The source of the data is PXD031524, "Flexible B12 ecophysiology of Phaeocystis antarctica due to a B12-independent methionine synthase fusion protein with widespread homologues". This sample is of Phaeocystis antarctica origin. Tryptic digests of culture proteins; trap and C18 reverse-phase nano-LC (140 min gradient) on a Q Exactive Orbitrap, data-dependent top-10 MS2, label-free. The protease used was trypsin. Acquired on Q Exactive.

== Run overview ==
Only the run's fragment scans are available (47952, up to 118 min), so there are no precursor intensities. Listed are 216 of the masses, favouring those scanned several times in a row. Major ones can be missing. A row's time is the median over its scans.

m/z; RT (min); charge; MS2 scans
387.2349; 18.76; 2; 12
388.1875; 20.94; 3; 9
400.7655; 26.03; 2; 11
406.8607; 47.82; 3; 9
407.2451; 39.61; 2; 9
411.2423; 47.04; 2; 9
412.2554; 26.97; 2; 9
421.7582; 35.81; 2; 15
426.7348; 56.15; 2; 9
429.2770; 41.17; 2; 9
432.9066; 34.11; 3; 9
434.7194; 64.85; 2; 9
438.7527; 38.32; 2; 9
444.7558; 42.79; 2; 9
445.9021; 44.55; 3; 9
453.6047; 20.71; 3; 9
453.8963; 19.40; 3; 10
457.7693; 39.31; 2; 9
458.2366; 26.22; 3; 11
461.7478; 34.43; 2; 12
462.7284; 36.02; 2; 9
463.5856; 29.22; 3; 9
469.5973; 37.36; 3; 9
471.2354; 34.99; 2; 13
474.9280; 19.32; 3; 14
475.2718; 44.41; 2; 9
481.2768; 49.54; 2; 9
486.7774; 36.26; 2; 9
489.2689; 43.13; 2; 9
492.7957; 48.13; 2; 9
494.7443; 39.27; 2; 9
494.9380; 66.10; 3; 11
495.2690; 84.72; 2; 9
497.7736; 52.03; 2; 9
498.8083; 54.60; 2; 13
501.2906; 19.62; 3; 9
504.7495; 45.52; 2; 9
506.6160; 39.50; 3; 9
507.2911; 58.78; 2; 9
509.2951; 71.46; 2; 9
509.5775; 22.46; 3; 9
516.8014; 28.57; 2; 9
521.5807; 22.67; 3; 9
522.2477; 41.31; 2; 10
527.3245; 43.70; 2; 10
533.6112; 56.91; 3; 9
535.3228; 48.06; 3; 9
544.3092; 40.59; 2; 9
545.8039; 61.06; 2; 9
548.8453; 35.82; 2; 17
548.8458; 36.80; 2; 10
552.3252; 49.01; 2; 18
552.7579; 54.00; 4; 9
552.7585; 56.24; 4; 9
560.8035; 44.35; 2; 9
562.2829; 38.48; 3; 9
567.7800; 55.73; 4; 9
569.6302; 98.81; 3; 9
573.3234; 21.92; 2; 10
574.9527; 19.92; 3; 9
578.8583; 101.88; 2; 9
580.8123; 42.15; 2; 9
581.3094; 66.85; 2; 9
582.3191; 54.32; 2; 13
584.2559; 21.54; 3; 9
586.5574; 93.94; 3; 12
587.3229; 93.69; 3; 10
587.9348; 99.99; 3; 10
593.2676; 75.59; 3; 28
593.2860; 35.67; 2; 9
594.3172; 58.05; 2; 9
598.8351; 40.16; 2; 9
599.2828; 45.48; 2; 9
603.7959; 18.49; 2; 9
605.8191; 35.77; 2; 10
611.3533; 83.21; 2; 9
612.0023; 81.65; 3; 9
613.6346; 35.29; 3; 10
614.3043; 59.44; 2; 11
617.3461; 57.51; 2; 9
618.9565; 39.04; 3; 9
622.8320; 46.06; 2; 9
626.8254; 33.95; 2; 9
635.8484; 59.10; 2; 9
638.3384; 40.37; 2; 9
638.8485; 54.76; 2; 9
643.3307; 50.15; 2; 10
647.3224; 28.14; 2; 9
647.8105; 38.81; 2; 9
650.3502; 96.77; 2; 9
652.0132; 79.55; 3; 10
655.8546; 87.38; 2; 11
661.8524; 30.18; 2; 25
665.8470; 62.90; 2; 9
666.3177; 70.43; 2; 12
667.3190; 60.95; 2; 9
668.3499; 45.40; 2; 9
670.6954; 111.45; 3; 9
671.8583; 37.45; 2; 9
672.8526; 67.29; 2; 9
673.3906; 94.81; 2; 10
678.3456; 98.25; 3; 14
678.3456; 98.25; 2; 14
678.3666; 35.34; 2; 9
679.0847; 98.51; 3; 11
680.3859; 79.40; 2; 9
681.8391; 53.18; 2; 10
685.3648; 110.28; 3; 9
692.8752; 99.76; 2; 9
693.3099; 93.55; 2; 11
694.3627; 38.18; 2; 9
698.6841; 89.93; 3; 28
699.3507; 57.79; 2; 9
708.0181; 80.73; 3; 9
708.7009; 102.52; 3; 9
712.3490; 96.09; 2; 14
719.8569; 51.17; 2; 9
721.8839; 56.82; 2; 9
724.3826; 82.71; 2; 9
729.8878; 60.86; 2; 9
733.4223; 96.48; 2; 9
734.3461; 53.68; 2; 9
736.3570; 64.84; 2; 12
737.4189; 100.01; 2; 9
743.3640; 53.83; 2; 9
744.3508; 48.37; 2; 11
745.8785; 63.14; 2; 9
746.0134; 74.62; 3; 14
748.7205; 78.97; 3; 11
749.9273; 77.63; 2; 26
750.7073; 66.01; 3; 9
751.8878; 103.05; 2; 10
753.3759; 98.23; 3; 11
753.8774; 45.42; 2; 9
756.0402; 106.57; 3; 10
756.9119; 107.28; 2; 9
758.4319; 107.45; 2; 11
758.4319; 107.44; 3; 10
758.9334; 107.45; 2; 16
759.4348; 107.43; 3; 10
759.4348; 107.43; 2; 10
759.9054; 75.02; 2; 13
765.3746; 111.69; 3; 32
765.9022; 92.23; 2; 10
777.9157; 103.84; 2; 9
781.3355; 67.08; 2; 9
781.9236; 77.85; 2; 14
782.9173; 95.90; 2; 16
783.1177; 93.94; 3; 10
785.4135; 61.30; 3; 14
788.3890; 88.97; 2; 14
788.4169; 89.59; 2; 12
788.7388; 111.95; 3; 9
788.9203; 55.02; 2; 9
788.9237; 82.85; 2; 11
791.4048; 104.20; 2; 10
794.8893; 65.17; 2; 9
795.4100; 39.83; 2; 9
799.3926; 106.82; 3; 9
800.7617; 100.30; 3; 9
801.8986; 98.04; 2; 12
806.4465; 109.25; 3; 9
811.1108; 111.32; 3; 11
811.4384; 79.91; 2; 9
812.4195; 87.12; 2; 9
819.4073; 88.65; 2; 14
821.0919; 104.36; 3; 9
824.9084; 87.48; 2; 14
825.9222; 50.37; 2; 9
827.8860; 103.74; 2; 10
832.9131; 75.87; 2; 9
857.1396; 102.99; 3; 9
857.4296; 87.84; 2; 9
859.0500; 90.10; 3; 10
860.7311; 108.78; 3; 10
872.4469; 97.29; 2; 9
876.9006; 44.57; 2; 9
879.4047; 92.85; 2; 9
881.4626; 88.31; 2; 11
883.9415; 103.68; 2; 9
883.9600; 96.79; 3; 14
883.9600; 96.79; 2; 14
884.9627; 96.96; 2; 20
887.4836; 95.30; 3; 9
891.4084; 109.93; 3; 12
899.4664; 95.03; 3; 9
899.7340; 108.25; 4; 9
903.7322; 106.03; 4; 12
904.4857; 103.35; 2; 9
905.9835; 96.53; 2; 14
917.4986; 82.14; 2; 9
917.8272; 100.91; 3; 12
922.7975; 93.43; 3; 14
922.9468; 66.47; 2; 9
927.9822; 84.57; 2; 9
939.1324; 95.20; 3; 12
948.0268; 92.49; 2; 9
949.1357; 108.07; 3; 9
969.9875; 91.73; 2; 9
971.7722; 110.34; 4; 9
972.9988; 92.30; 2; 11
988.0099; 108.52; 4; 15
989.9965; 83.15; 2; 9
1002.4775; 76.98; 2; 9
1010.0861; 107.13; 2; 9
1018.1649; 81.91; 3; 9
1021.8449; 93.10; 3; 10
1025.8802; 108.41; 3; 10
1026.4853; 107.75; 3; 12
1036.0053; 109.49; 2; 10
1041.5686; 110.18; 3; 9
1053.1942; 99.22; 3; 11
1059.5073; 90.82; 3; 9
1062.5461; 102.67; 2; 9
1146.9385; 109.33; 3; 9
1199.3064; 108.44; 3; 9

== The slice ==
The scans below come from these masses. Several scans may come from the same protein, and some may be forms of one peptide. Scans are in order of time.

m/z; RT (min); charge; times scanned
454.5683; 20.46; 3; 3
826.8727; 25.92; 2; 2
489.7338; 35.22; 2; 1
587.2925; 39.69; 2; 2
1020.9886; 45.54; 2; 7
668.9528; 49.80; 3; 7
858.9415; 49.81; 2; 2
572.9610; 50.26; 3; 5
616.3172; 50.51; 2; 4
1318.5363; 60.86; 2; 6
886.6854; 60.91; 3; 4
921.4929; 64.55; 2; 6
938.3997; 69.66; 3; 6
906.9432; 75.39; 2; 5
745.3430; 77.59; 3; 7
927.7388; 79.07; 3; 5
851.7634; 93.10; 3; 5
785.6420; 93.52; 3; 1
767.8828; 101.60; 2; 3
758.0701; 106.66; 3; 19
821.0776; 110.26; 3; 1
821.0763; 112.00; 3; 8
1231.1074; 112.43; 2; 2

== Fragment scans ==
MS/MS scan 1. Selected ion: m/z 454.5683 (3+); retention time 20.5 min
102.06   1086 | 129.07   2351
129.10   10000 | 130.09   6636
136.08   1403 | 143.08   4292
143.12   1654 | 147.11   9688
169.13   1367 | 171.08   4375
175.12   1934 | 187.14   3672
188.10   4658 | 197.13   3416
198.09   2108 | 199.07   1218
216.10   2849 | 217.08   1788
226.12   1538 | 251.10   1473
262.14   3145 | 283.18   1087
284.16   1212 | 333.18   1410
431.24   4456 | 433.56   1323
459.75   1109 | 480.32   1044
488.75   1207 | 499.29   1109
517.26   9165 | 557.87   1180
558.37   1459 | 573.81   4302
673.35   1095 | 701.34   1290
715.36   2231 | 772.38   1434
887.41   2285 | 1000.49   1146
Best match: NTLGDSEK(+28.03)GVADK (75%); none of these (25%)
From: Uncharacterized protein (PANT1444_LOCUS8548, A0A7S0EII7), if the peptide is right
What each peak is:
m/z 147.11: y1 +K
m/z 262.14: y2 +D
m/z 333.18: y3 +A
m/z 431.24: y8²⁺
m/z 488.75: y9²⁺ +D
m/z 517.26: y10²⁺ +G
m/z 573.81: y11²⁺ +L
m/z 216.10: b2 +NT
m/z 129.10: y1-H2O
m/z 130.09: y1-NH3
m/z 198.09: b2-H2O
m/z 199.07: b2-NH3
m/z 188.10: a2
m/z 217.08: SE internal
m/z 102.06: Imm-E

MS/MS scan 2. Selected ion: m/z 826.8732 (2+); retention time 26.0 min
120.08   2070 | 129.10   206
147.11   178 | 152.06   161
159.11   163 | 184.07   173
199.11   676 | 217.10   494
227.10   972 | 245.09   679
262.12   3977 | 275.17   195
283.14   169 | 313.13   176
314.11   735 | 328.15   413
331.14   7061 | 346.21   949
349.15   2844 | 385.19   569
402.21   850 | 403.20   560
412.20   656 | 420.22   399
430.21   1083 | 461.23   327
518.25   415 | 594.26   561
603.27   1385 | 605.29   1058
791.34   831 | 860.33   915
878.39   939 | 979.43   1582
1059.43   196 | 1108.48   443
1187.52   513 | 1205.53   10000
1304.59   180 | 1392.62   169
Best match: FNSVPETSGESGDAGAK (99%)
From: SseB protein N-terminal domain-containing protein (PANT1444_LOCUS1429, A0A7S0DZ79)
What each peak is:
m/z 147.11: y1 +K
m/z 275.17: y3 +GA
m/z 346.21: y4 +A
m/z 461.23: y5 +D
m/z 518.25: y6 +G
m/z 605.29: y7 +S
m/z 791.34: y9 +GE
m/z 878.39: y10 +S
m/z 979.43: y11 +T
m/z 1108.48: y12 +E
m/z 1205.53: y13 +P
m/z 603.27: y13²⁺
m/z 1304.59: y14 +V
m/z 262.12: b2 +FN
m/z 349.15: b3 +S
m/z 129.10: y1-H2O
m/z 1187.52: y13-H2O
m/z 594.26: y13-H2O²⁺
m/z 245.09: b2-NH3
m/z 331.14: b3-H2O
m/z 430.21: b4-H2O
m/z 199.11: PE-CO internal
m/z 227.10: PE internal
m/z 328.15: PET internal
m/z 120.08: Imm-F

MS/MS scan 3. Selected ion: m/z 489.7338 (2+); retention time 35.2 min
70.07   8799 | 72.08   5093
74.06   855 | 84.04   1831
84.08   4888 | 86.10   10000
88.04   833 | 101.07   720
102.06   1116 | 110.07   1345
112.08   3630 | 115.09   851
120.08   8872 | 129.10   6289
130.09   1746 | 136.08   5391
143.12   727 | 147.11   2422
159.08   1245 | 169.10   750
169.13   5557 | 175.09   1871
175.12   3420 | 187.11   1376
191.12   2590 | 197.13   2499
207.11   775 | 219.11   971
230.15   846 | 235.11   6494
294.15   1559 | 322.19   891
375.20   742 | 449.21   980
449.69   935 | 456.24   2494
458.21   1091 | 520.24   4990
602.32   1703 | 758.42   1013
Best match: DFPVPEM(+15.99)K (90%)
From: 4-hydroxy-4-methyl-2-oxoglutarate aldolase (PANT1444_LOCUS11995, A0A7S0EUQ9)
What each peak is:
m/z 147.11: y1 +K
m/z 294.15: y2 +M(+15.99)
m/z 520.24: y4 +PE
m/z 129.10: y1-H2O
m/z 130.09: y1-NH3
m/z 230.15: y2-CH4SO
m/z 456.24: y4-CH4SO
m/z 88.04: a1
m/z 235.11: a2
m/z 70.07: Imm-P
m/z 72.08: Imm-V
m/z 84.04: Imm-E-H2O
m/z 84.08: Imm-K-NH3
m/z 102.06: Imm-E
m/z 120.08: Imm-F

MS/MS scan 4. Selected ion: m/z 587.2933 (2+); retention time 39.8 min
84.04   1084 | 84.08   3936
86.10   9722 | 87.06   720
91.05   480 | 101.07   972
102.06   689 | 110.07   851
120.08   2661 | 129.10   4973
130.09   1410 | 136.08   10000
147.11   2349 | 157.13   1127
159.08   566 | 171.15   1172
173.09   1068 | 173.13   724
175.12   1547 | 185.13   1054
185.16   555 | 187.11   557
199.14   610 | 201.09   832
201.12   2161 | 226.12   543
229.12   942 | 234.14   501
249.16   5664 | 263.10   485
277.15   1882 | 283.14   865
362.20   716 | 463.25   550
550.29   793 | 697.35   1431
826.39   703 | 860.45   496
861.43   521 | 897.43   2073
Best match: YLAEFSTGASK (99%)
From: 14-3-3 domain-containing protein (PANT1444_LOCUS8585, A0A7S0HLR5)
What each peak is:
m/z 147.11: y1 +K
m/z 234.14: y2 +S
m/z 362.20: y4 +GA
m/z 463.25: y5 +T
m/z 550.29: y6 +S
m/z 697.35: y7 +F
m/z 826.39: y8 +E
m/z 897.43: y9 +A
m/z 277.15: b2 +YL
m/z 129.10: y1-H2O
m/z 130.09: y1-NH3
m/z 249.16: a2
m/z 157.13: LA-CO internal
m/z 159.08: TG internal
m/z 173.09: AE-CO internal
m/z 185.13: LA internal
m/z 201.09: AE internal
m/z 84.04: Imm-E-H2O
m/z 84.08: Imm-K-NH3
m/z 86.10: Imm-L/I
m/z 102.06: Imm-E
m/z 120.08: Imm-F
m/z 136.08: Imm-Y

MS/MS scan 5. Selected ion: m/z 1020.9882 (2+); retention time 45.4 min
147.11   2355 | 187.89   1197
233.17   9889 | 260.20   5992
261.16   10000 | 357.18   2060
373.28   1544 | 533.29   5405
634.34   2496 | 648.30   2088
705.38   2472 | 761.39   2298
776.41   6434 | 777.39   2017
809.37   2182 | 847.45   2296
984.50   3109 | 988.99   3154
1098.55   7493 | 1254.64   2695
Best match: FLYSM(+15.99)EGVNHAAATSGEIK (99%)
From: Ribulose bisphosphate carboxylase large chain (rbcL, G9FID8)
What each peak is:
m/z 147.11: y1 +K
m/z 260.20: y2 +I
m/z 533.29: y5 +SGE
m/z 634.34: y6 +T
m/z 705.38: y7 +A
m/z 776.41: y8 +A
m/z 847.45: y9 +A
m/z 984.50: y10 +H
m/z 1098.55: y11 +N
m/z 1254.64: y13 +GV
m/z 261.16: b2 +FL
m/z 233.17: a2
m/z 988.99: p-CH4SO²⁺

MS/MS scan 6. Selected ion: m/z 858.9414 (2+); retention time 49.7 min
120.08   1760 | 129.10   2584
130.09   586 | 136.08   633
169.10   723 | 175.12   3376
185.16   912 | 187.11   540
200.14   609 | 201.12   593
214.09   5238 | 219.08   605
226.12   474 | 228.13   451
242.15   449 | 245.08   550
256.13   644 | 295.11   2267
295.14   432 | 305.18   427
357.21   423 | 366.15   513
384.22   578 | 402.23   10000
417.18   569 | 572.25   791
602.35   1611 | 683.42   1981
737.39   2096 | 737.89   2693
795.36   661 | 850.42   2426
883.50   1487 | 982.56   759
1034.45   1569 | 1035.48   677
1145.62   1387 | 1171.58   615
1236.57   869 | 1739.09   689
Best match: NEGRDYVAEGPQILR (90%)
From: Ribulose bisphosphate carboxylase large chain (rbcL, G9FID8)
What each peak is:
m/z 175.12: y1 +R
m/z 683.42: y6
m/z 883.50: y8 +AE
m/z 982.56: y9 +V
m/z 1145.62: y10 +Y
m/z 737.39: y13²⁺ +GRD
m/z 572.25: b5
m/z 1034.45: b9
m/z 850.42: p-NH3²⁺
m/z 136.08: Imm-Y
m/z 737.89: y13²⁺ iso1

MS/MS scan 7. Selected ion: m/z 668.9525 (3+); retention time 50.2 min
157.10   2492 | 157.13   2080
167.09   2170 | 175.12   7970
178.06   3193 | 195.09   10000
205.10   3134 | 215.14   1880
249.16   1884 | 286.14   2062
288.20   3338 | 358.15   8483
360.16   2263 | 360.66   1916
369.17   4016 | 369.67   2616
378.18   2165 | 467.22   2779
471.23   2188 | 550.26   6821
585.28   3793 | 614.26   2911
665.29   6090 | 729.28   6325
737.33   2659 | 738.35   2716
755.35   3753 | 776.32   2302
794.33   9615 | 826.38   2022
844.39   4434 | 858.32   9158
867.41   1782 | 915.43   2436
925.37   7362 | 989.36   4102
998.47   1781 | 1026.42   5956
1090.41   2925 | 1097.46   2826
Best match: GHYLNSTAATMEDM(+15.99)YER (99%)
From: Ribulose bisphosphate carboxylase large chain (rbcL, G9FID8)
What each peak is:
m/z 175.12: y1 +R
m/z 467.22: y3 +YE
m/z 614.26: y4 +M(+15.99)
m/z 729.28: y5 +D
m/z 858.32: y6 +E
m/z 989.36: y7 +M
m/z 1090.41: y8 +T
m/z 195.09: b2 +GH
m/z 358.15: b3 +Y
m/z 471.23: b4 +L
m/z 585.28: b5 +N
m/z 844.39: b8 +STA
m/z 915.43: b9 +A
m/z 550.26: y4-CH4SO
m/z 665.29: y5-CH4SO
m/z 794.33: y6-CH4SO
m/z 925.37: y7-CH4SO
m/z 1026.42: y8-CH4SO
m/z 755.35: b7-H2O
m/z 378.18: b7-H2O²⁺
m/z 826.38: b8-H2O
m/z 998.47: b10-H2O
m/z 167.09: a2

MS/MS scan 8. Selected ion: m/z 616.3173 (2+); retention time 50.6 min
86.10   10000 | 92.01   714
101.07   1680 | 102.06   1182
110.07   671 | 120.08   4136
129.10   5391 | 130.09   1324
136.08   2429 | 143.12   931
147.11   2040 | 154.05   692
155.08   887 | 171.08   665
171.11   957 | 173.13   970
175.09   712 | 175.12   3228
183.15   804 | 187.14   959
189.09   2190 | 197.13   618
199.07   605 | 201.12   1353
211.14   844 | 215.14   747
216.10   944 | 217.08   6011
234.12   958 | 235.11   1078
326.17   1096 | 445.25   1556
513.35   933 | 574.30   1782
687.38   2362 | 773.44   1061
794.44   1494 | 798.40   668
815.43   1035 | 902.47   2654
Best match: ESLEWTTLPR (90%)
From: Uncharacterized protein (PANT1444_LOCUS14642, A0A7S0EZP6)
What each peak is:
m/z 175.12: y1 +R
m/z 773.44: y6
m/z 902.47: y7 +E
m/z 217.08: b2 +ES
m/z 199.07: b2-H2O
m/z 102.06: a1
m/z 189.09: a2
m/z 86.10: Imm-L/I

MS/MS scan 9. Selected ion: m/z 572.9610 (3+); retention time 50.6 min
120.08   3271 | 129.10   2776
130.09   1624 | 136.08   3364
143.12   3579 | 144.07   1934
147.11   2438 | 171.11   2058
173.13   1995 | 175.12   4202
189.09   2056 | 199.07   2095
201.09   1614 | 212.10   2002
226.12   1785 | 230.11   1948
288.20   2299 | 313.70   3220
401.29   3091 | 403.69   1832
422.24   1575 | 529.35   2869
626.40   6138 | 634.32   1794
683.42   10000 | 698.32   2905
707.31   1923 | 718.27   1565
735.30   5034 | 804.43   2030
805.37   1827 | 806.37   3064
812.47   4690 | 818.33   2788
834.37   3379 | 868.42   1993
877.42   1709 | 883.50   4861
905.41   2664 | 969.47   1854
The same neutral mass as scan 6, at another charge. The peaks in common include scan 6's y1, y6 and y8.
Best match: NEGRDYVAEGPQILR (99%)
From: Ribulose bisphosphate carboxylase large chain (rbcL, G9FID8)
What each peak is:
m/z 175.12: y1 +R
m/z 288.20: y2 +L
m/z 401.29: y3 +I
m/z 529.35: y4 +Q
m/z 626.40: y5 +P
m/z 313.70: y5²⁺
m/z 683.42: y6 +G
m/z 812.47: y7 +E
m/z 883.50: y8 +A
m/z 735.30: b6
m/z 834.37: b7 +V
m/z 905.41: b8 +A
m/z 718.27: b6-NH3
m/z 707.31: a6
m/z 806.37: a7
m/z 877.42: a8
m/z 143.12: VA-CO internal
m/z 171.11: VA internal
m/z 201.09: AE internal
m/z 226.12: PQ internal
m/z 136.08: Imm-Y
Probably co-isolated: DTQTTTVTGIEM(+15.99)FQK (3+, m/z 572.61): y1 147.11, y3 422.24, y5 698.32, y7 868.42, y8 969.47

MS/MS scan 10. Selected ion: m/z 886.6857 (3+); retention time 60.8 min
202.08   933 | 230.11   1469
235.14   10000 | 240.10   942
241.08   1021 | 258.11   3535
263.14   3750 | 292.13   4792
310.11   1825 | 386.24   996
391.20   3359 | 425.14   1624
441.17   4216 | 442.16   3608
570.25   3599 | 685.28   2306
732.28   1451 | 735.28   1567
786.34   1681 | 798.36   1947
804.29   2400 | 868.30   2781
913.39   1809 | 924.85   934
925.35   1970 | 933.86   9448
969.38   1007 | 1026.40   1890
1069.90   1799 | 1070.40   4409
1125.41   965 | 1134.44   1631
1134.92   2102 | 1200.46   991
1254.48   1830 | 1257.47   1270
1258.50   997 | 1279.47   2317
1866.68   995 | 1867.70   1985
Best match: VYQESGGAPGGGGDFGGDDDLDGHDEL with a sodium ion in place of a proton (+21.982 Da); the site is not settled (90%)
From: Uncharacterized protein (PANT1444_LOCUS8548, A0A7S0EII7)
What each peak is:
m/z 570.25: y5
m/z 685.28: y6 +D
m/z 798.36: y7 +L
m/z 913.39: y8 +D
m/z 1200.46: y11 +GDD
m/z 1257.47: y12 +G
m/z 1866.68: y19
m/z 933.86: y19²⁺
m/z 969.38: y20²⁺ +A
m/z 1026.40: y22²⁺ +GG
m/z 1069.90: y23²⁺ +S
m/z 1134.44: y24²⁺ +E
m/z 263.14: b2 +VY
m/z 391.20: b3 +Q
m/z 1254.48: b14
m/z 924.85: y19-H2O²⁺
m/z 1125.41: y24-H2O²⁺
m/z 235.14: a2
m/z 202.08: SGG internal
m/z 230.11: QE-CO internal
m/z 240.10: QE-H2O internal
m/z 258.11: QE internal
m/z 292.13: YQ internal
m/z 310.11: DGH internal
m/z 425.14: DGHD internal
m/z 925.35: y19-H2O²⁺ iso1
m/z 1070.40: y23²⁺ iso1

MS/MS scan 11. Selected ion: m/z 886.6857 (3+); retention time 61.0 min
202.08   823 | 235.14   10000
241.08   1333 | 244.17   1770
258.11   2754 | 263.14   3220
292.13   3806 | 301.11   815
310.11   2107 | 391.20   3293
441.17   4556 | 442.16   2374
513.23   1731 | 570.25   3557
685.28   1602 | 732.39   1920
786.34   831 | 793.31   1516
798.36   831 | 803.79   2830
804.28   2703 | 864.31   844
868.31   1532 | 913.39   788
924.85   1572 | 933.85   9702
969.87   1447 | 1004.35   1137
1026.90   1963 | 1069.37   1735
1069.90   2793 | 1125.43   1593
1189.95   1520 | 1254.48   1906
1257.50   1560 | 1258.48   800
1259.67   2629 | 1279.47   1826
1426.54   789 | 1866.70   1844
Best match: VYQESGGAPGGGGDFGGDDDLDGHDEL plus a sodium ion in place of a proton (+21.982 Da), site not determined (40%); none of these (60%)
From: Uncharacterized protein (PANT1444_LOCUS8548, A0A7S0EII7), if the peptide is right
What each peak is:
m/z 513.23: y4
m/z 570.25: y5 +G
m/z 685.28: y6 +D
m/z 798.36: y7 +L
m/z 913.39: y8 +D
m/z 1279.47: y12
m/z 1426.54: y13 +F
m/z 1866.70: y19
m/z 933.85: y19²⁺
m/z 1069.90: y23²⁺
m/z 263.14: b2 +VY
m/z 391.20: b3 +Q
m/z 924.85: y19-H2O²⁺
m/z 1125.43: y24-H2O²⁺
m/z 1189.95: y25-NH3²⁺
m/z 235.14: a2
m/z 202.08: SGG internal
m/z 258.11: QE internal
m/z 292.13: YQ internal
m/z 310.11: DGH internal
m/z 441.17: PGGGGD internal

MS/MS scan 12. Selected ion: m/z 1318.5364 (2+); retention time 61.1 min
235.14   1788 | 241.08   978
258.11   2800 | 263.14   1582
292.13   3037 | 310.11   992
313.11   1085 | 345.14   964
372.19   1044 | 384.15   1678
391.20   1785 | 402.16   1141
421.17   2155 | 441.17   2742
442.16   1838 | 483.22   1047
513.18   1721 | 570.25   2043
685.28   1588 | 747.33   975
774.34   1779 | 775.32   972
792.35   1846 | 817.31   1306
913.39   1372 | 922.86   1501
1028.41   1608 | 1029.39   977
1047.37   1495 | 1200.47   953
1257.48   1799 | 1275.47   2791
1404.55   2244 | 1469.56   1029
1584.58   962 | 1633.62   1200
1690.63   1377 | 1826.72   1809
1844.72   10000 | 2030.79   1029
Relative to scan 10, the neutral mass is about 21.98 Da lighter. Recurring here: scan 10's b2, b3, y5, y6, y8, y11 and y12. Moved by the same mass, divided by the ion's charge: that scan's y19 to 1844.72, y19²⁺ to 922.86.
Best match: VYQESGGAPGGGGDFGGDDDLDGHDEL (90%)
From: Uncharacterized protein (PANT1444_LOCUS8548, A0A7S0EII7)
What each peak is:
m/z 570.25: y5
m/z 685.28: y6 +D
m/z 913.39: y8 +DL
m/z 1028.41: y9 +D
m/z 1200.47: y11 +GD
m/z 1257.48: y12 +G
m/z 1404.55: y13 +F
m/z 1633.62: y16 +GGD
m/z 817.31: y16²⁺
m/z 1690.63: y17 +G
m/z 1844.72: y19 +PG
m/z 922.86: y19²⁺
m/z 263.14: b2 +VY
m/z 391.20: b3 +Q
m/z 792.35: b8
m/z 1826.72: y19-H2O
m/z 774.34: b8-H2O
m/z 775.32: b8-NH3
m/z 235.14: a2
m/z 258.11: QE internal
m/z 292.13: YQ internal
m/z 310.11: DGH internal
m/z 345.14: QES internal
m/z 402.16: QESG internal
m/z 421.17: YQE internal
m/z 441.17: PGGGGD internal

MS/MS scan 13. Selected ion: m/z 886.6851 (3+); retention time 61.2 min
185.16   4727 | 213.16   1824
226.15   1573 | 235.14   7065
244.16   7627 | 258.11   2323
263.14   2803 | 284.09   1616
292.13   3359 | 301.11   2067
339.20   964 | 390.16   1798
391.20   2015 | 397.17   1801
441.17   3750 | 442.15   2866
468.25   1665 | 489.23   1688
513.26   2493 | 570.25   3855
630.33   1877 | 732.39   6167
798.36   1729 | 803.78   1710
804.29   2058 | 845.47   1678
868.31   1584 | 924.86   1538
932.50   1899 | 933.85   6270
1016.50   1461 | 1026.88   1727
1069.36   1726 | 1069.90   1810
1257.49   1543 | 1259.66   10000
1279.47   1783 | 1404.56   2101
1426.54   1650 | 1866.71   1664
Best match: VYQESGGAPGGGGDFGGDDDLDGHDEL and a sodium ion in place of a proton (+21.982 Da), position not fixed by the fragments (40%); none of these (60%)
From: Uncharacterized protein (PANT1444_LOCUS8548, A0A7S0EII7), if the peptide is right
What each peak is:
m/z 570.25: y5
m/z 798.36: y7 +LD
m/z 1257.49: y12
m/z 1404.56: y13 +F
m/z 1866.71: y19
m/z 933.85: y19²⁺
m/z 1069.90: y23²⁺
m/z 263.14: b2 +VY
m/z 391.20: b3 +Q
m/z 924.86: y19-H2O²⁺
m/z 235.14: a2

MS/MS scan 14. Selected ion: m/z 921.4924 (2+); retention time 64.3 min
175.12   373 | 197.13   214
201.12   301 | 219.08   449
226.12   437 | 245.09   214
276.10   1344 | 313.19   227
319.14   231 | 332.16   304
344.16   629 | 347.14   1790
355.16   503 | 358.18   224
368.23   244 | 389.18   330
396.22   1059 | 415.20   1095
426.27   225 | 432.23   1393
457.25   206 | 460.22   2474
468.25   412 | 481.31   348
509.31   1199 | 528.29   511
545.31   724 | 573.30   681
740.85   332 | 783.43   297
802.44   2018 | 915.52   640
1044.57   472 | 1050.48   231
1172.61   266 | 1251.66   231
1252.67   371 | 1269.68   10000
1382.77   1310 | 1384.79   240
Best match: unidentified

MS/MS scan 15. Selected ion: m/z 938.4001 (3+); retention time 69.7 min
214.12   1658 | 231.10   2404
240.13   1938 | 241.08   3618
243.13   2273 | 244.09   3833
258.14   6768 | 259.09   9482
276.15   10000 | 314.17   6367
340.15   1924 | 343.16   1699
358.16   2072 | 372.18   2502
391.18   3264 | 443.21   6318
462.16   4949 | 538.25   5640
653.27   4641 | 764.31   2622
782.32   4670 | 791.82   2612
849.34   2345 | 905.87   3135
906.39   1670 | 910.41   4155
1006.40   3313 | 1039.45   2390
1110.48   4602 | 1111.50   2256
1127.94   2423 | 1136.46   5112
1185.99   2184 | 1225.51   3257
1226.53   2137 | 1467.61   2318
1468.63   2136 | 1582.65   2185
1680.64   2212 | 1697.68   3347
Best match: ALEEVNEW(+31.99)LDDNQDAEKEDFDEK (85%); none of these (15%)
From: Uncharacterized protein (PANT1444_LOCUS8548, A0A7S0EII7)
What each peak is:
m/z 276.15: y2 +EK
m/z 391.18: y3 +D
m/z 538.25: y4 +F
m/z 653.27: y5 +D
m/z 782.32: y6 +E
m/z 910.41: y7 +K
m/z 1039.45: y8 +E
m/z 1110.48: y9 +A
m/z 1225.51: y10 +D
m/z 1467.61: y12 +NQ
m/z 1582.65: y13 +D
m/z 791.82: y13²⁺
m/z 1697.68: y14 +D
m/z 849.34: y14²⁺
m/z 905.87: y15²⁺ +L
m/z 1136.46: y18²⁺ +NEW(+31.99)
m/z 1185.99: y19²⁺ +V
m/z 314.17: b3 +ALE
m/z 443.21: b4 +E
m/z 258.14: y2-H2O
m/z 764.31: y6-H2O
m/z 1680.64: y14-NH3
m/z 1006.40: y16-NH3²⁺
m/z 1127.94: y18-NH3²⁺
m/z 214.12: VN internal
m/z 231.10: EE-CO internal
m/z 241.08: EE-H2O internal
m/z 243.13: LE internal
m/z 244.09: NE internal
m/z 259.09: EE internal
m/z 340.15: EEV-H2O internal
m/z 343.16: EVN internal
m/z 358.16: EEV internal
m/z 372.18: LEE internal
m/z 462.16: NEW(+31.99) internal

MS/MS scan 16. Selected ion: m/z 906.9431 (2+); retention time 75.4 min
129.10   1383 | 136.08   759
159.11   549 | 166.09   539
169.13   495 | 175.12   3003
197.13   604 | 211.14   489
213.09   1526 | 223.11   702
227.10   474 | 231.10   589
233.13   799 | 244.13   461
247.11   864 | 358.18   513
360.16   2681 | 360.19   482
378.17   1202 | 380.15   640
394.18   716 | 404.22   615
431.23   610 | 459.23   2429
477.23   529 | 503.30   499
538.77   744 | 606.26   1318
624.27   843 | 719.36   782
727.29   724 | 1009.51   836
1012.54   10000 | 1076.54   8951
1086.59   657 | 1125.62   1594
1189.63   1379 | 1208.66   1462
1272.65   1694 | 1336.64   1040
Best match: ETFVM(+15.99)IPLM(+15.99)SEVGTAR (99%)
From: SseB protein N-terminal domain-containing protein (PANT1444_LOCUS1429, A0A7S0DZ79)
What each peak is:
m/z 175.12: y1 +R
m/z 404.22: y4 +GTA
m/z 503.30: y5 +V
m/z 719.36: y7 +SE
m/z 1076.54: y10 +PLM(+15.99)
m/z 538.77: y10²⁺
m/z 1189.63: y11 +I
m/z 1336.64: y12 +M(+15.99)
m/z 231.10: b2 +ET
m/z 378.17: b3 +F
m/z 477.23: b4 +V
m/z 624.27: b5 +M(+15.99)
m/z 1012.54: y10-CH4SO
m/z 1125.62: y11-CH4SO
m/z 213.09: b2-H2O
m/z 360.16: b3-H2O
m/z 459.23: b4-H2O
m/z 606.26: b5-H2O
m/z 211.14: IP internal
m/z 247.11: VM(+15.99) internal
m/z 358.18: M(+15.99)IP internal
m/z 360.19: VM(+15.99)I internal
m/z 394.18: FVM(+15.99) internal

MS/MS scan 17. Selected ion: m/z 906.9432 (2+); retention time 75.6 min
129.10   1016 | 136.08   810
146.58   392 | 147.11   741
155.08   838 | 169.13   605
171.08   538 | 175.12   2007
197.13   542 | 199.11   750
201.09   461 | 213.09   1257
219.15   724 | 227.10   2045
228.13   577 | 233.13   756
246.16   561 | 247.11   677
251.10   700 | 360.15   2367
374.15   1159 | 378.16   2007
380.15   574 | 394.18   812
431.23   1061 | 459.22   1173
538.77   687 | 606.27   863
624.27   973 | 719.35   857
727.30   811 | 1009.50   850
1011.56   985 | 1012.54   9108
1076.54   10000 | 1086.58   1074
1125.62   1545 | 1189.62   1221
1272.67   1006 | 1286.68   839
Same precursor as scan 16 and at about the same time. Shared peaks include that scan's b3, b5, y1, y10, y10²⁺ and y11.
Best match: ETFVM(+15.99)IPLM(+15.99)SEVGTAR (90%)
From: SseB protein N-terminal domain-containing protein (PANT1444_LOCUS1429, A0A7S0DZ79)
What each peak is:
m/z 175.12: y1 +R
m/z 246.16: y2 +A
m/z 1076.54: y10
m/z 538.77: y10²⁺
m/z 1189.62: y11 +I
m/z 378.16: b3 +ETF
m/z 624.27: b5 +VM(+15.99)
m/z 1012.54: y10-CH4SO
m/z 1125.62: y11-CH4SO
m/z 213.09: b2-H2O
m/z 360.15: b3-H2O
m/z 459.22: b4-H2O
m/z 719.35: b6-H2O
m/z 247.11: VM(+15.99) internal
m/z 394.18: FVM(+15.99) internal

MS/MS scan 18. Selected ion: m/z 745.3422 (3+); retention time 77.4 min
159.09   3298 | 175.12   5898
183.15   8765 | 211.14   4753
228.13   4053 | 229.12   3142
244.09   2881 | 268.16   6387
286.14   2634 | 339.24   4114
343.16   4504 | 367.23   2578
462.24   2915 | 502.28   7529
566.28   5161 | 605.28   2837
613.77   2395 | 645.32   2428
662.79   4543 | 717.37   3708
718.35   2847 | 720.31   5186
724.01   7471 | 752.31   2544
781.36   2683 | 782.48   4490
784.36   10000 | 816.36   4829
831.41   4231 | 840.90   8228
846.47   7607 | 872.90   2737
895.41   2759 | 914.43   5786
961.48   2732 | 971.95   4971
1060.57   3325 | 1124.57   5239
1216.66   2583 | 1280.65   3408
Best match: GGLDFLKDDENINSQPFM(+15.99)R with a sodium ion in place of a proton (+21.982 Da) (unlocalised) (85%); GGLDFLKDDENINSQP(+15.99)FMR, carrying a sodium ion in place of a proton (+21.982 Da) at an undetermined site (5%)
Localization is not certain.
From: Ribulose bisphosphate carboxylase large chain (rbcL, G9FID8)
What each peak is under the best match:
m/z 175.12: y1 +R
m/z 566.28: y4 +PFM(+15.99)
m/z 781.36: y6 +SQ
m/z 895.41: y7 +N
m/z 752.31: y12²⁺
m/z 816.36: y13²⁺ +K
m/z 872.90: y14²⁺ +L
m/z 228.13: b3 +GGL
m/z 343.16: b4 +D
m/z 613.77: b11²⁺
m/z 502.28: y4-CH4SO
m/z 717.37: y6-CH4SO
m/z 831.41: y7-CH4SO
m/z 720.31: y12-CH4SO²⁺
m/z 784.36: y13-CH4SO²⁺
m/z 840.90: y14-CH4SO²⁺
m/z 724.01: p-CH4SO³⁺
m/z 286.14: GLD internal

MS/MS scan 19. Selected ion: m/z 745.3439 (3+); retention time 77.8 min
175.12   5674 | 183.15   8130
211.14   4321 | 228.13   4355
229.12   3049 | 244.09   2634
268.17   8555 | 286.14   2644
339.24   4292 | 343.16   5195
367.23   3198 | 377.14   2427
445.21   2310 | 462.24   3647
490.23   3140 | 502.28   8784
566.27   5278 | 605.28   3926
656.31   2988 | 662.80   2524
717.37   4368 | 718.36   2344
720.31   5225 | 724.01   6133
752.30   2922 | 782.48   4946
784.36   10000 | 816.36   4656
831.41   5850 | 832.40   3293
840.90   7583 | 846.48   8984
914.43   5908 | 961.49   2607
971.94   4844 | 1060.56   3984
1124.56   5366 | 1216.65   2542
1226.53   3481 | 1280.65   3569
Best match: GGLDFLKDDENINSQPFM(+15.99)R and a sodium ion in place of a proton (+21.982 Da), position not fixed by the fragments (35%); none of these (65%)
From: Ribulose bisphosphate carboxylase large chain (rbcL, G9FID8), if the peptide is right
What each peak is:
m/z 175.12: y1 +R
m/z 566.27: y4 +PFM(+15.99)
m/z 752.30: y12²⁺
m/z 816.36: y13²⁺ +K
m/z 228.13: b3 +GGL
m/z 343.16: b4 +D
m/z 490.23: b5 +F
m/z 1226.53: b11
m/z 502.28: y4-CH4SO
m/z 717.37: y6-CH4SO
m/z 831.41: y7-CH4SO
m/z 720.31: y12-CH4SO²⁺
m/z 784.36: y13-CH4SO²⁺
m/z 462.24: a5
m/z 724.01: p-CH4SO³⁺

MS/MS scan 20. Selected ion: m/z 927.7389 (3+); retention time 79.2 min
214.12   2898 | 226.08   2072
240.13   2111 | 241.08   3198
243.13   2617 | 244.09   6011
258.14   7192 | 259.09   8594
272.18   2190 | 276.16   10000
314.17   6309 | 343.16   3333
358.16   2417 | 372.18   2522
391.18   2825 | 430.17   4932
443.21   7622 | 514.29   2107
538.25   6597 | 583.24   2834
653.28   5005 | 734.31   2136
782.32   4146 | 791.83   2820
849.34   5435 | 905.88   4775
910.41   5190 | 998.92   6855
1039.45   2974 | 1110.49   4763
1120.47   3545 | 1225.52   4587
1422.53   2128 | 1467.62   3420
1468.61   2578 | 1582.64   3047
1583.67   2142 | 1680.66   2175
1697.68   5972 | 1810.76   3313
Against scan 15, the neutral mass is about 31.98 Da lighter. Recurring here: scan 15's y9, y10, y12, y13, y13²⁺, y14, y14²⁺ and y15²⁺. Moved by the same mass, divided by the ion's charge: scan 15's y18²⁺ to 1120.47.
Best match: ALEEVNEWLDDNQDAEKEDFDEK (99%)
From: Uncharacterized protein (PANT1444_LOCUS8548, A0A7S0EII7)
What each peak is:
m/z 276.16: y2 +EK
m/z 391.18: y3 +D
m/z 538.25: y4 +F
m/z 653.28: y5 +D
m/z 782.32: y6 +E
m/z 910.41: y7 +K
m/z 1039.45: y8 +E
m/z 1110.49: y9 +A
m/z 1225.52: y10 +D
m/z 1467.62: y12 +NQ
m/z 734.31: y12²⁺
m/z 1582.64: y13 +D
m/z 791.83: y13²⁺
m/z 1697.68: y14 +D
m/z 849.34: y14²⁺
m/z 1810.76: y15 +L
m/z 905.88: y15²⁺
m/z 998.92: y16²⁺ +W
m/z 1120.47: y18²⁺ +NE
m/z 314.17: b3 +ALE
m/z 443.21: b4 +E
m/z 258.14: y2-H2O
m/z 1680.66: y14-NH3
m/z 214.12: VN internal
m/z 226.08: NE-H2O internal
m/z 241.08: EE-H2O internal
m/z 243.13: LE internal
m/z 244.09: NE internal
m/z 259.09: EE internal
m/z 343.16: EVN internal
m/z 372.18: LEE internal
m/z 430.17: NEW internal

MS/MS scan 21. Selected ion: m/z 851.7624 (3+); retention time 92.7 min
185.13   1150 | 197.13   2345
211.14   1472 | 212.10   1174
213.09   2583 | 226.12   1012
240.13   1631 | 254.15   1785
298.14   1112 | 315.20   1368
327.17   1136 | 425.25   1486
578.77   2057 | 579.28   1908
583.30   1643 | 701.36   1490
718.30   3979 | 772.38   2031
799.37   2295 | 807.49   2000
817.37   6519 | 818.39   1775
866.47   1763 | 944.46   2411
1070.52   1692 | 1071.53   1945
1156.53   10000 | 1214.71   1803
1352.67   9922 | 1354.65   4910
Best match: M(+15.99)AELEQVLGTLPVPDATAEEQPAK (90%)
From: glutamate--tRNA ligase (PANT1444_LOCUS14954, A0A7S0EZM0)
What each peak is:
m/z 315.20: y3 +PAK
m/z 772.38: y7
m/z 944.46: y9 +AT
m/z 1156.53: y11 +PD
m/z 578.77: y11²⁺
m/z 1352.67: y13 +PV
m/z 718.30: b6
m/z 817.37: b7 +V
m/z 799.37: b7-H2O
m/z 1070.52: b10-H2O
m/z 197.13: PV internal
m/z 211.14: LP internal
m/z 213.09: PD internal
m/z 226.12: QP internal
m/z 1071.53: b10-H2O iso1

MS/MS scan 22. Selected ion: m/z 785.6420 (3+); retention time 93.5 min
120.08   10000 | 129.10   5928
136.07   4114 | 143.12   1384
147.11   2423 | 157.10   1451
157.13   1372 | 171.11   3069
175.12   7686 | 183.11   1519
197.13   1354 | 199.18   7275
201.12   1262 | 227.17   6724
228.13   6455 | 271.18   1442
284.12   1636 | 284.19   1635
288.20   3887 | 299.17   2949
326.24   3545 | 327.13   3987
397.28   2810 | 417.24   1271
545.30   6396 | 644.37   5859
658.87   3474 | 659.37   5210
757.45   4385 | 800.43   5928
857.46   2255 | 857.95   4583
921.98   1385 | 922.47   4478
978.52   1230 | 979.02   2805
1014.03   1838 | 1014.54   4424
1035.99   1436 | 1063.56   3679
Best match: none found
Some peaks fit a peptide that may have been co-isolated: GAVAFDQEGKDHPVQLFPGGDSELVQELR (4+, m/z 785.39): y1 175.12, b3 228.13, y2 288.20, b4 299.17, y3 417.24, y5 644.37, y6 757.45

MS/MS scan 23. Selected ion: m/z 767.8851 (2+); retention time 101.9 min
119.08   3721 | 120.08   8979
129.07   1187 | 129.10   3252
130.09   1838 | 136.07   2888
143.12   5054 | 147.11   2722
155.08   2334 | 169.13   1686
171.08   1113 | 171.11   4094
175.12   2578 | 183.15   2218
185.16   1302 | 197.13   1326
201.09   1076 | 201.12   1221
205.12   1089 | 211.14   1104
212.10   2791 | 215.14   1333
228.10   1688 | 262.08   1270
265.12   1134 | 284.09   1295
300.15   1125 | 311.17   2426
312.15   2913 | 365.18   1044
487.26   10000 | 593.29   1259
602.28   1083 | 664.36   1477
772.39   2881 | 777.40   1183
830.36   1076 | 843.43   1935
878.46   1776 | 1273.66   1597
Best match: TC(+57.02)GPLQTALDLW(+31.99)K (40%); none of these (60%)
From: Ribulose bisphosphate carboxylase large chain (rbcL, G9FID8), if the peptide is right
What each peak is:
m/z 147.11: y1 +K
m/z 365.18: y2 +W(+31.99)
m/z 593.29: y4 +DL
m/z 777.40: y6 +AL
m/z 878.46: y7 +T
m/z 1273.66: y11
m/z 262.08: b2 +TC(+57.02)
m/z 129.10: y1-H2O
m/z 130.09: y1-NH3

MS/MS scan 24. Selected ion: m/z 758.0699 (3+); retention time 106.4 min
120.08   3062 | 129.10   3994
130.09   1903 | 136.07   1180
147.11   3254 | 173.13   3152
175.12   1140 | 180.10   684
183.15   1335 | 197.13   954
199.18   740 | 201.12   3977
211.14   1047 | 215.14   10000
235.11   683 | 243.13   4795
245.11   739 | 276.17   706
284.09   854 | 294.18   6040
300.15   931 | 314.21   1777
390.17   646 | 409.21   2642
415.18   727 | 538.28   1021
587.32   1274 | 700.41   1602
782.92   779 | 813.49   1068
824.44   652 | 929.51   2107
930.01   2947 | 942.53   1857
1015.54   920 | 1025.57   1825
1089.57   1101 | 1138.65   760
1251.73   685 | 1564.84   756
Best match: LEGDPLM(+15.99)IK(+42.05)GFYNTLLDFK (30%); none of these (70%)
From: Ribulose bisphosphate carboxylase large chain (rbcL, G9FID8), if the peptide is right
What each peak is:
m/z 147.11: y1 +K
m/z 294.18: y2 +F
m/z 409.21: y3 +D
m/z 824.44: y13²⁺
m/z 929.51: y15²⁺ +PL
m/z 1015.54: y17²⁺ +GD
m/z 243.13: b2 +LE
m/z 300.15: b3 +G
m/z 415.18: b4 +D
m/z 129.10: y1-H2O
m/z 130.09: y1-NH3
m/z 276.17: y2-H2O
m/z 215.14: a2
m/z 183.15: PL-CO internal
m/z 211.14: PL internal
m/z 120.08: Imm-F
m/z 136.07: Imm-Y
m/z 930.01: y15²⁺ iso1

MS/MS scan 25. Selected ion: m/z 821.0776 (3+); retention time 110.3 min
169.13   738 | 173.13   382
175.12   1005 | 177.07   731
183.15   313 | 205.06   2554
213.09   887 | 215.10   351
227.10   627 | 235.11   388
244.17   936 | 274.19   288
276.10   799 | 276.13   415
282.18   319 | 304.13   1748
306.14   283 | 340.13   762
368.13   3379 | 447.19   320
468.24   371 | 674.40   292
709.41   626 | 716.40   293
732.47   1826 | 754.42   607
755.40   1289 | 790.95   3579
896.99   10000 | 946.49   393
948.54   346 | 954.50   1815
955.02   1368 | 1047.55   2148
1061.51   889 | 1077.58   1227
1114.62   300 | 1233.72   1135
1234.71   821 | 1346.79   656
Best match: M(+15.99)GYWDPDYAIK(+28.03)ETDILALFR (90%)
From: Ribulose bisphosphate carboxylase large chain (rbcL, G9FID8)
What each peak is:
m/z 175.12: y1 +R
m/z 732.47: y6
m/z 948.54: y8 +TD
m/z 1077.58: y9 +E
m/z 1346.79: y11 +IK(+28.03)
m/z 790.95: y13²⁺ +YA
m/z 896.99: y15²⁺ +PD
m/z 954.50: y16²⁺ +D
m/z 1047.55: y17²⁺ +W
m/z 205.06: b2 +M(+15.99)G
m/z 368.13: b3 +Y
m/z 304.13: b3-CH4SO
m/z 1061.51: b18-H2O²⁺
m/z 177.07: a2
m/z 340.13: a3
m/z 213.09: DP internal
m/z 235.11: YA internal
m/z 447.19: PDYA internal

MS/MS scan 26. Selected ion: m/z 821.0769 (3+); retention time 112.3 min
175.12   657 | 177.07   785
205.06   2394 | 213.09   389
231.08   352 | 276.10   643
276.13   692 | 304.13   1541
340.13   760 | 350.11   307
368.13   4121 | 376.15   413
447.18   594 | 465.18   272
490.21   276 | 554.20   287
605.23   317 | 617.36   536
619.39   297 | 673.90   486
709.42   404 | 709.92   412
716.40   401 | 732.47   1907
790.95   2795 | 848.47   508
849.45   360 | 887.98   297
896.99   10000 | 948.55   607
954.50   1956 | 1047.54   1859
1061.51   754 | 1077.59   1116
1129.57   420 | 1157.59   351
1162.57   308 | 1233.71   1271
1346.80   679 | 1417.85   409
Same precursor as scan 25, but 2 min later. Recurring here: that scan's y6, y8, y9, y11, y13²⁺, y15²⁺, y16²⁺ and y17²⁺.
Best match: M(+15.99)GYWDPDYAIK(+28.03)ETDILALFR (90%)
From: Ribulose bisphosphate carboxylase large chain (rbcL, G9FID8)
What each peak is:
m/z 175.12: y1 +R
m/z 619.39: y5
m/z 732.47: y6 +I
m/z 948.55: y8 +TD
m/z 1077.59: y9 +E
m/z 1233.71: y10 +K(+28.03)
m/z 617.36: y10²⁺
m/z 1346.80: y11 +I
m/z 673.90: y11²⁺
m/z 1417.85: y12 +A
m/z 709.42: y12²⁺
m/z 790.95: y13²⁺ +Y
m/z 848.47: y14²⁺ +D
m/z 896.99: y15²⁺ +P
m/z 954.50: y16²⁺ +D
m/z 1047.54: y17²⁺ +W
m/z 1157.59: y19²⁺ +GY
m/z 205.06: b2 +M(+15.99)G
m/z 368.13: b3 +Y
m/z 554.20: b4 +W
m/z 887.98: y15-H2O²⁺
m/z 304.13: b3-CH4SO
m/z 350.11: b3-H2O
m/z 490.21: b4-CH4SO
m/z 605.23: b5-CH4SO
m/z 1061.51: b18-H2O²⁺
m/z 177.07: a2
m/z 340.13: a3
m/z 213.09: DP internal
m/z 376.15: PDY internal
m/z 447.18: PDYA internal
m/z 465.18: YWD internal
m/z 716.40: PDYAIK(+28.03) internal
m/z 709.92: y12²⁺ iso1

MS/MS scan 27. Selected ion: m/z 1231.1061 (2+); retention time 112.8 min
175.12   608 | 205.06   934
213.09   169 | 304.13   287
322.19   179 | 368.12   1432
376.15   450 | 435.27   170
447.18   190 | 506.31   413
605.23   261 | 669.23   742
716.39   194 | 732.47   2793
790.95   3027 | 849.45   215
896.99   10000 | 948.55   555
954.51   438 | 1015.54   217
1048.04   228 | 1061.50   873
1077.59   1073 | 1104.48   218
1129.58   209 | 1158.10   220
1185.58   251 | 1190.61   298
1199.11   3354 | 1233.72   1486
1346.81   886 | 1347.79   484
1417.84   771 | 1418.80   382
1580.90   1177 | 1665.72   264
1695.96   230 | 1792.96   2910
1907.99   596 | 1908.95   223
Same neutral mass as scan 26, in a different charge state. Shared peaks include scan 26's y8, y9, y10, y11, y12, y13²⁺, y15²⁺ and y16²⁺.
Best match: M(+15.99)GYWDPDYAIK(+28.03)ETDILALFR (90%)
From: Ribulose bisphosphate carboxylase large chain (rbcL, G9FID8)
What each peak is:
m/z 175.12: y1 +R
m/z 322.19: y2 +F
m/z 435.27: y3 +L
m/z 506.31: y4 +A
m/z 732.47: y6 +IL
m/z 948.55: y8 +TD
m/z 1077.59: y9 +E
m/z 1233.72: y10 +K(+28.03)
m/z 1346.81: y11 +I
m/z 1417.84: y12 +A
m/z 1580.90: y13 +Y
m/z 790.95: y13²⁺
m/z 1792.96: y15 +PD
m/z 896.99: y15²⁺
m/z 1907.99: y16 +D
m/z 954.51: y16²⁺
m/z 205.06: b2 +M(+15.99)G
m/z 368.12: b3 +Y
m/z 669.23: b5 +WD
m/z 304.13: b3-CH4SO
m/z 1199.11: p-CH4SO²⁺
m/z 213.09: DP internal
m/z 376.15: PDY internal
m/z 447.18: PDYA internal
m/z 716.39: PDYAIK(+28.03) internal

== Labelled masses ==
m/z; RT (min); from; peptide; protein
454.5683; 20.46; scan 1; NTLGDSEK(+28.03)GVADK (uncertain); Uncharacterized protein (A0A7S0EII7), if the peptide is right
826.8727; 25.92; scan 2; FNSVPETSGESGDAGAK; SseB protein N-terminal domain-containing protein (A0A7S0DZ79)
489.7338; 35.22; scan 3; DFPVPEM(+15.99)K; 4-hydroxy-4-methyl-2-oxoglutarate aldolase (A0A7S0EUQ9)
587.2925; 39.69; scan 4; YLAEFSTGASK; 14-3-3 domain-containing protein (A0A7S0HLR5)
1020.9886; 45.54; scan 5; FLYSM(+15.99)EGVNHAAATSGEIK; rbcL
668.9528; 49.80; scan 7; GHYLNSTAATMEDM(+15.99)YER; rbcL
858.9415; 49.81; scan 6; NEGRDYVAEGPQILR; rbcL
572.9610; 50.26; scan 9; NEGRDYVAEGPQILR; rbcL
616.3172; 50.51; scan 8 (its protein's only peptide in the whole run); ESLEWTTLPR; Uncharacterized protein (A0A7S0EZP6) (rests on one peptide)
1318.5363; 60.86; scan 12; VYQESGGAPGGGGDFGGDDDLDGHDEL; Uncharacterized protein (A0A7S0EII7)
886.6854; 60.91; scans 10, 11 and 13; VYQESGGAPGGGGDFGGDDDLDGHDEL with a sodium ion in place of a proton (+21.982 Da) (unlocalised); Uncharacterized protein (A0A7S0EII7)
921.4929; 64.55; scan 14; unknown; -
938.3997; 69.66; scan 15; ALEEVNEW(+31.99)LDDNQDAEKEDFDEK; Uncharacterized protein (A0A7S0EII7)
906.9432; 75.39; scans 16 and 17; ETFVM(+15.99)IPLM(+15.99)SEVGTAR; SseB protein N-terminal domain-containing protein (A0A7S0DZ79)
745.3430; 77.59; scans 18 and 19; GGLDFLKDDENINSQPFM(+15.99)R with a sodium ion in place of a proton (+21.982 Da); the site is not settled (site uncertain); rbcL
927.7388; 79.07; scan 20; ALEEVNEWLDDNQDAEKEDFDEK; Uncharacterized protein (A0A7S0EII7)
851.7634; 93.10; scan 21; M(+15.99)AELEQVLGTLPVPDATAEEQPAK; glutamate--tRNA ligase (A0A7S0EZM0)
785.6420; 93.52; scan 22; unknown; -
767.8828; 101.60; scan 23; TC(+57.02)GPLQTALDLW(+31.99)K (only a guess); rbcL, if the peptide is right
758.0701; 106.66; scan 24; LEGDPLM(+15.99)IK(+42.05)GFYNTLLDFK (only a guess); rbcL, if the peptide is right
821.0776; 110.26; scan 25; M(+15.99)GYWDPDYAIK(+28.03)ETDILALFR; rbcL
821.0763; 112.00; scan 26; M(+15.99)GYWDPDYAIK(+28.03)ETDILALFR; rbcL
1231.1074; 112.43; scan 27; M(+15.99)GYWDPDYAIK(+28.03)ETDILALFR; rbcL

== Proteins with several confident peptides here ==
- Scans 2, 16 and 17: 2 peptides of SseB protein N-terminal domain-containing protein (PANT1444_LOCUS1429, A0A7S0DZ79). These scans cover residues 31-47 and 159-174 of its 197 residues.
- Scans 5, 6, 7, 9, 18, 25, 26 and 27: 5 peptides of Ribulose bisphosphate carboxylase large chain (rbcL, G9FID8). These scans cover residues 26-45, 199-217, 222-257 and 435-449 of its 488 residues. Scans 19, 23 and 24 may belong here too.
- Scans 10, 12, 15 and 20: 2 peptides of Uncharacterized protein (PANT1444_LOCUS8548, A0A7S0EII7). These scans cover residues 615-637 and 652-678 of its 678 residues. Scans 1, 11 and 13 may belong here too.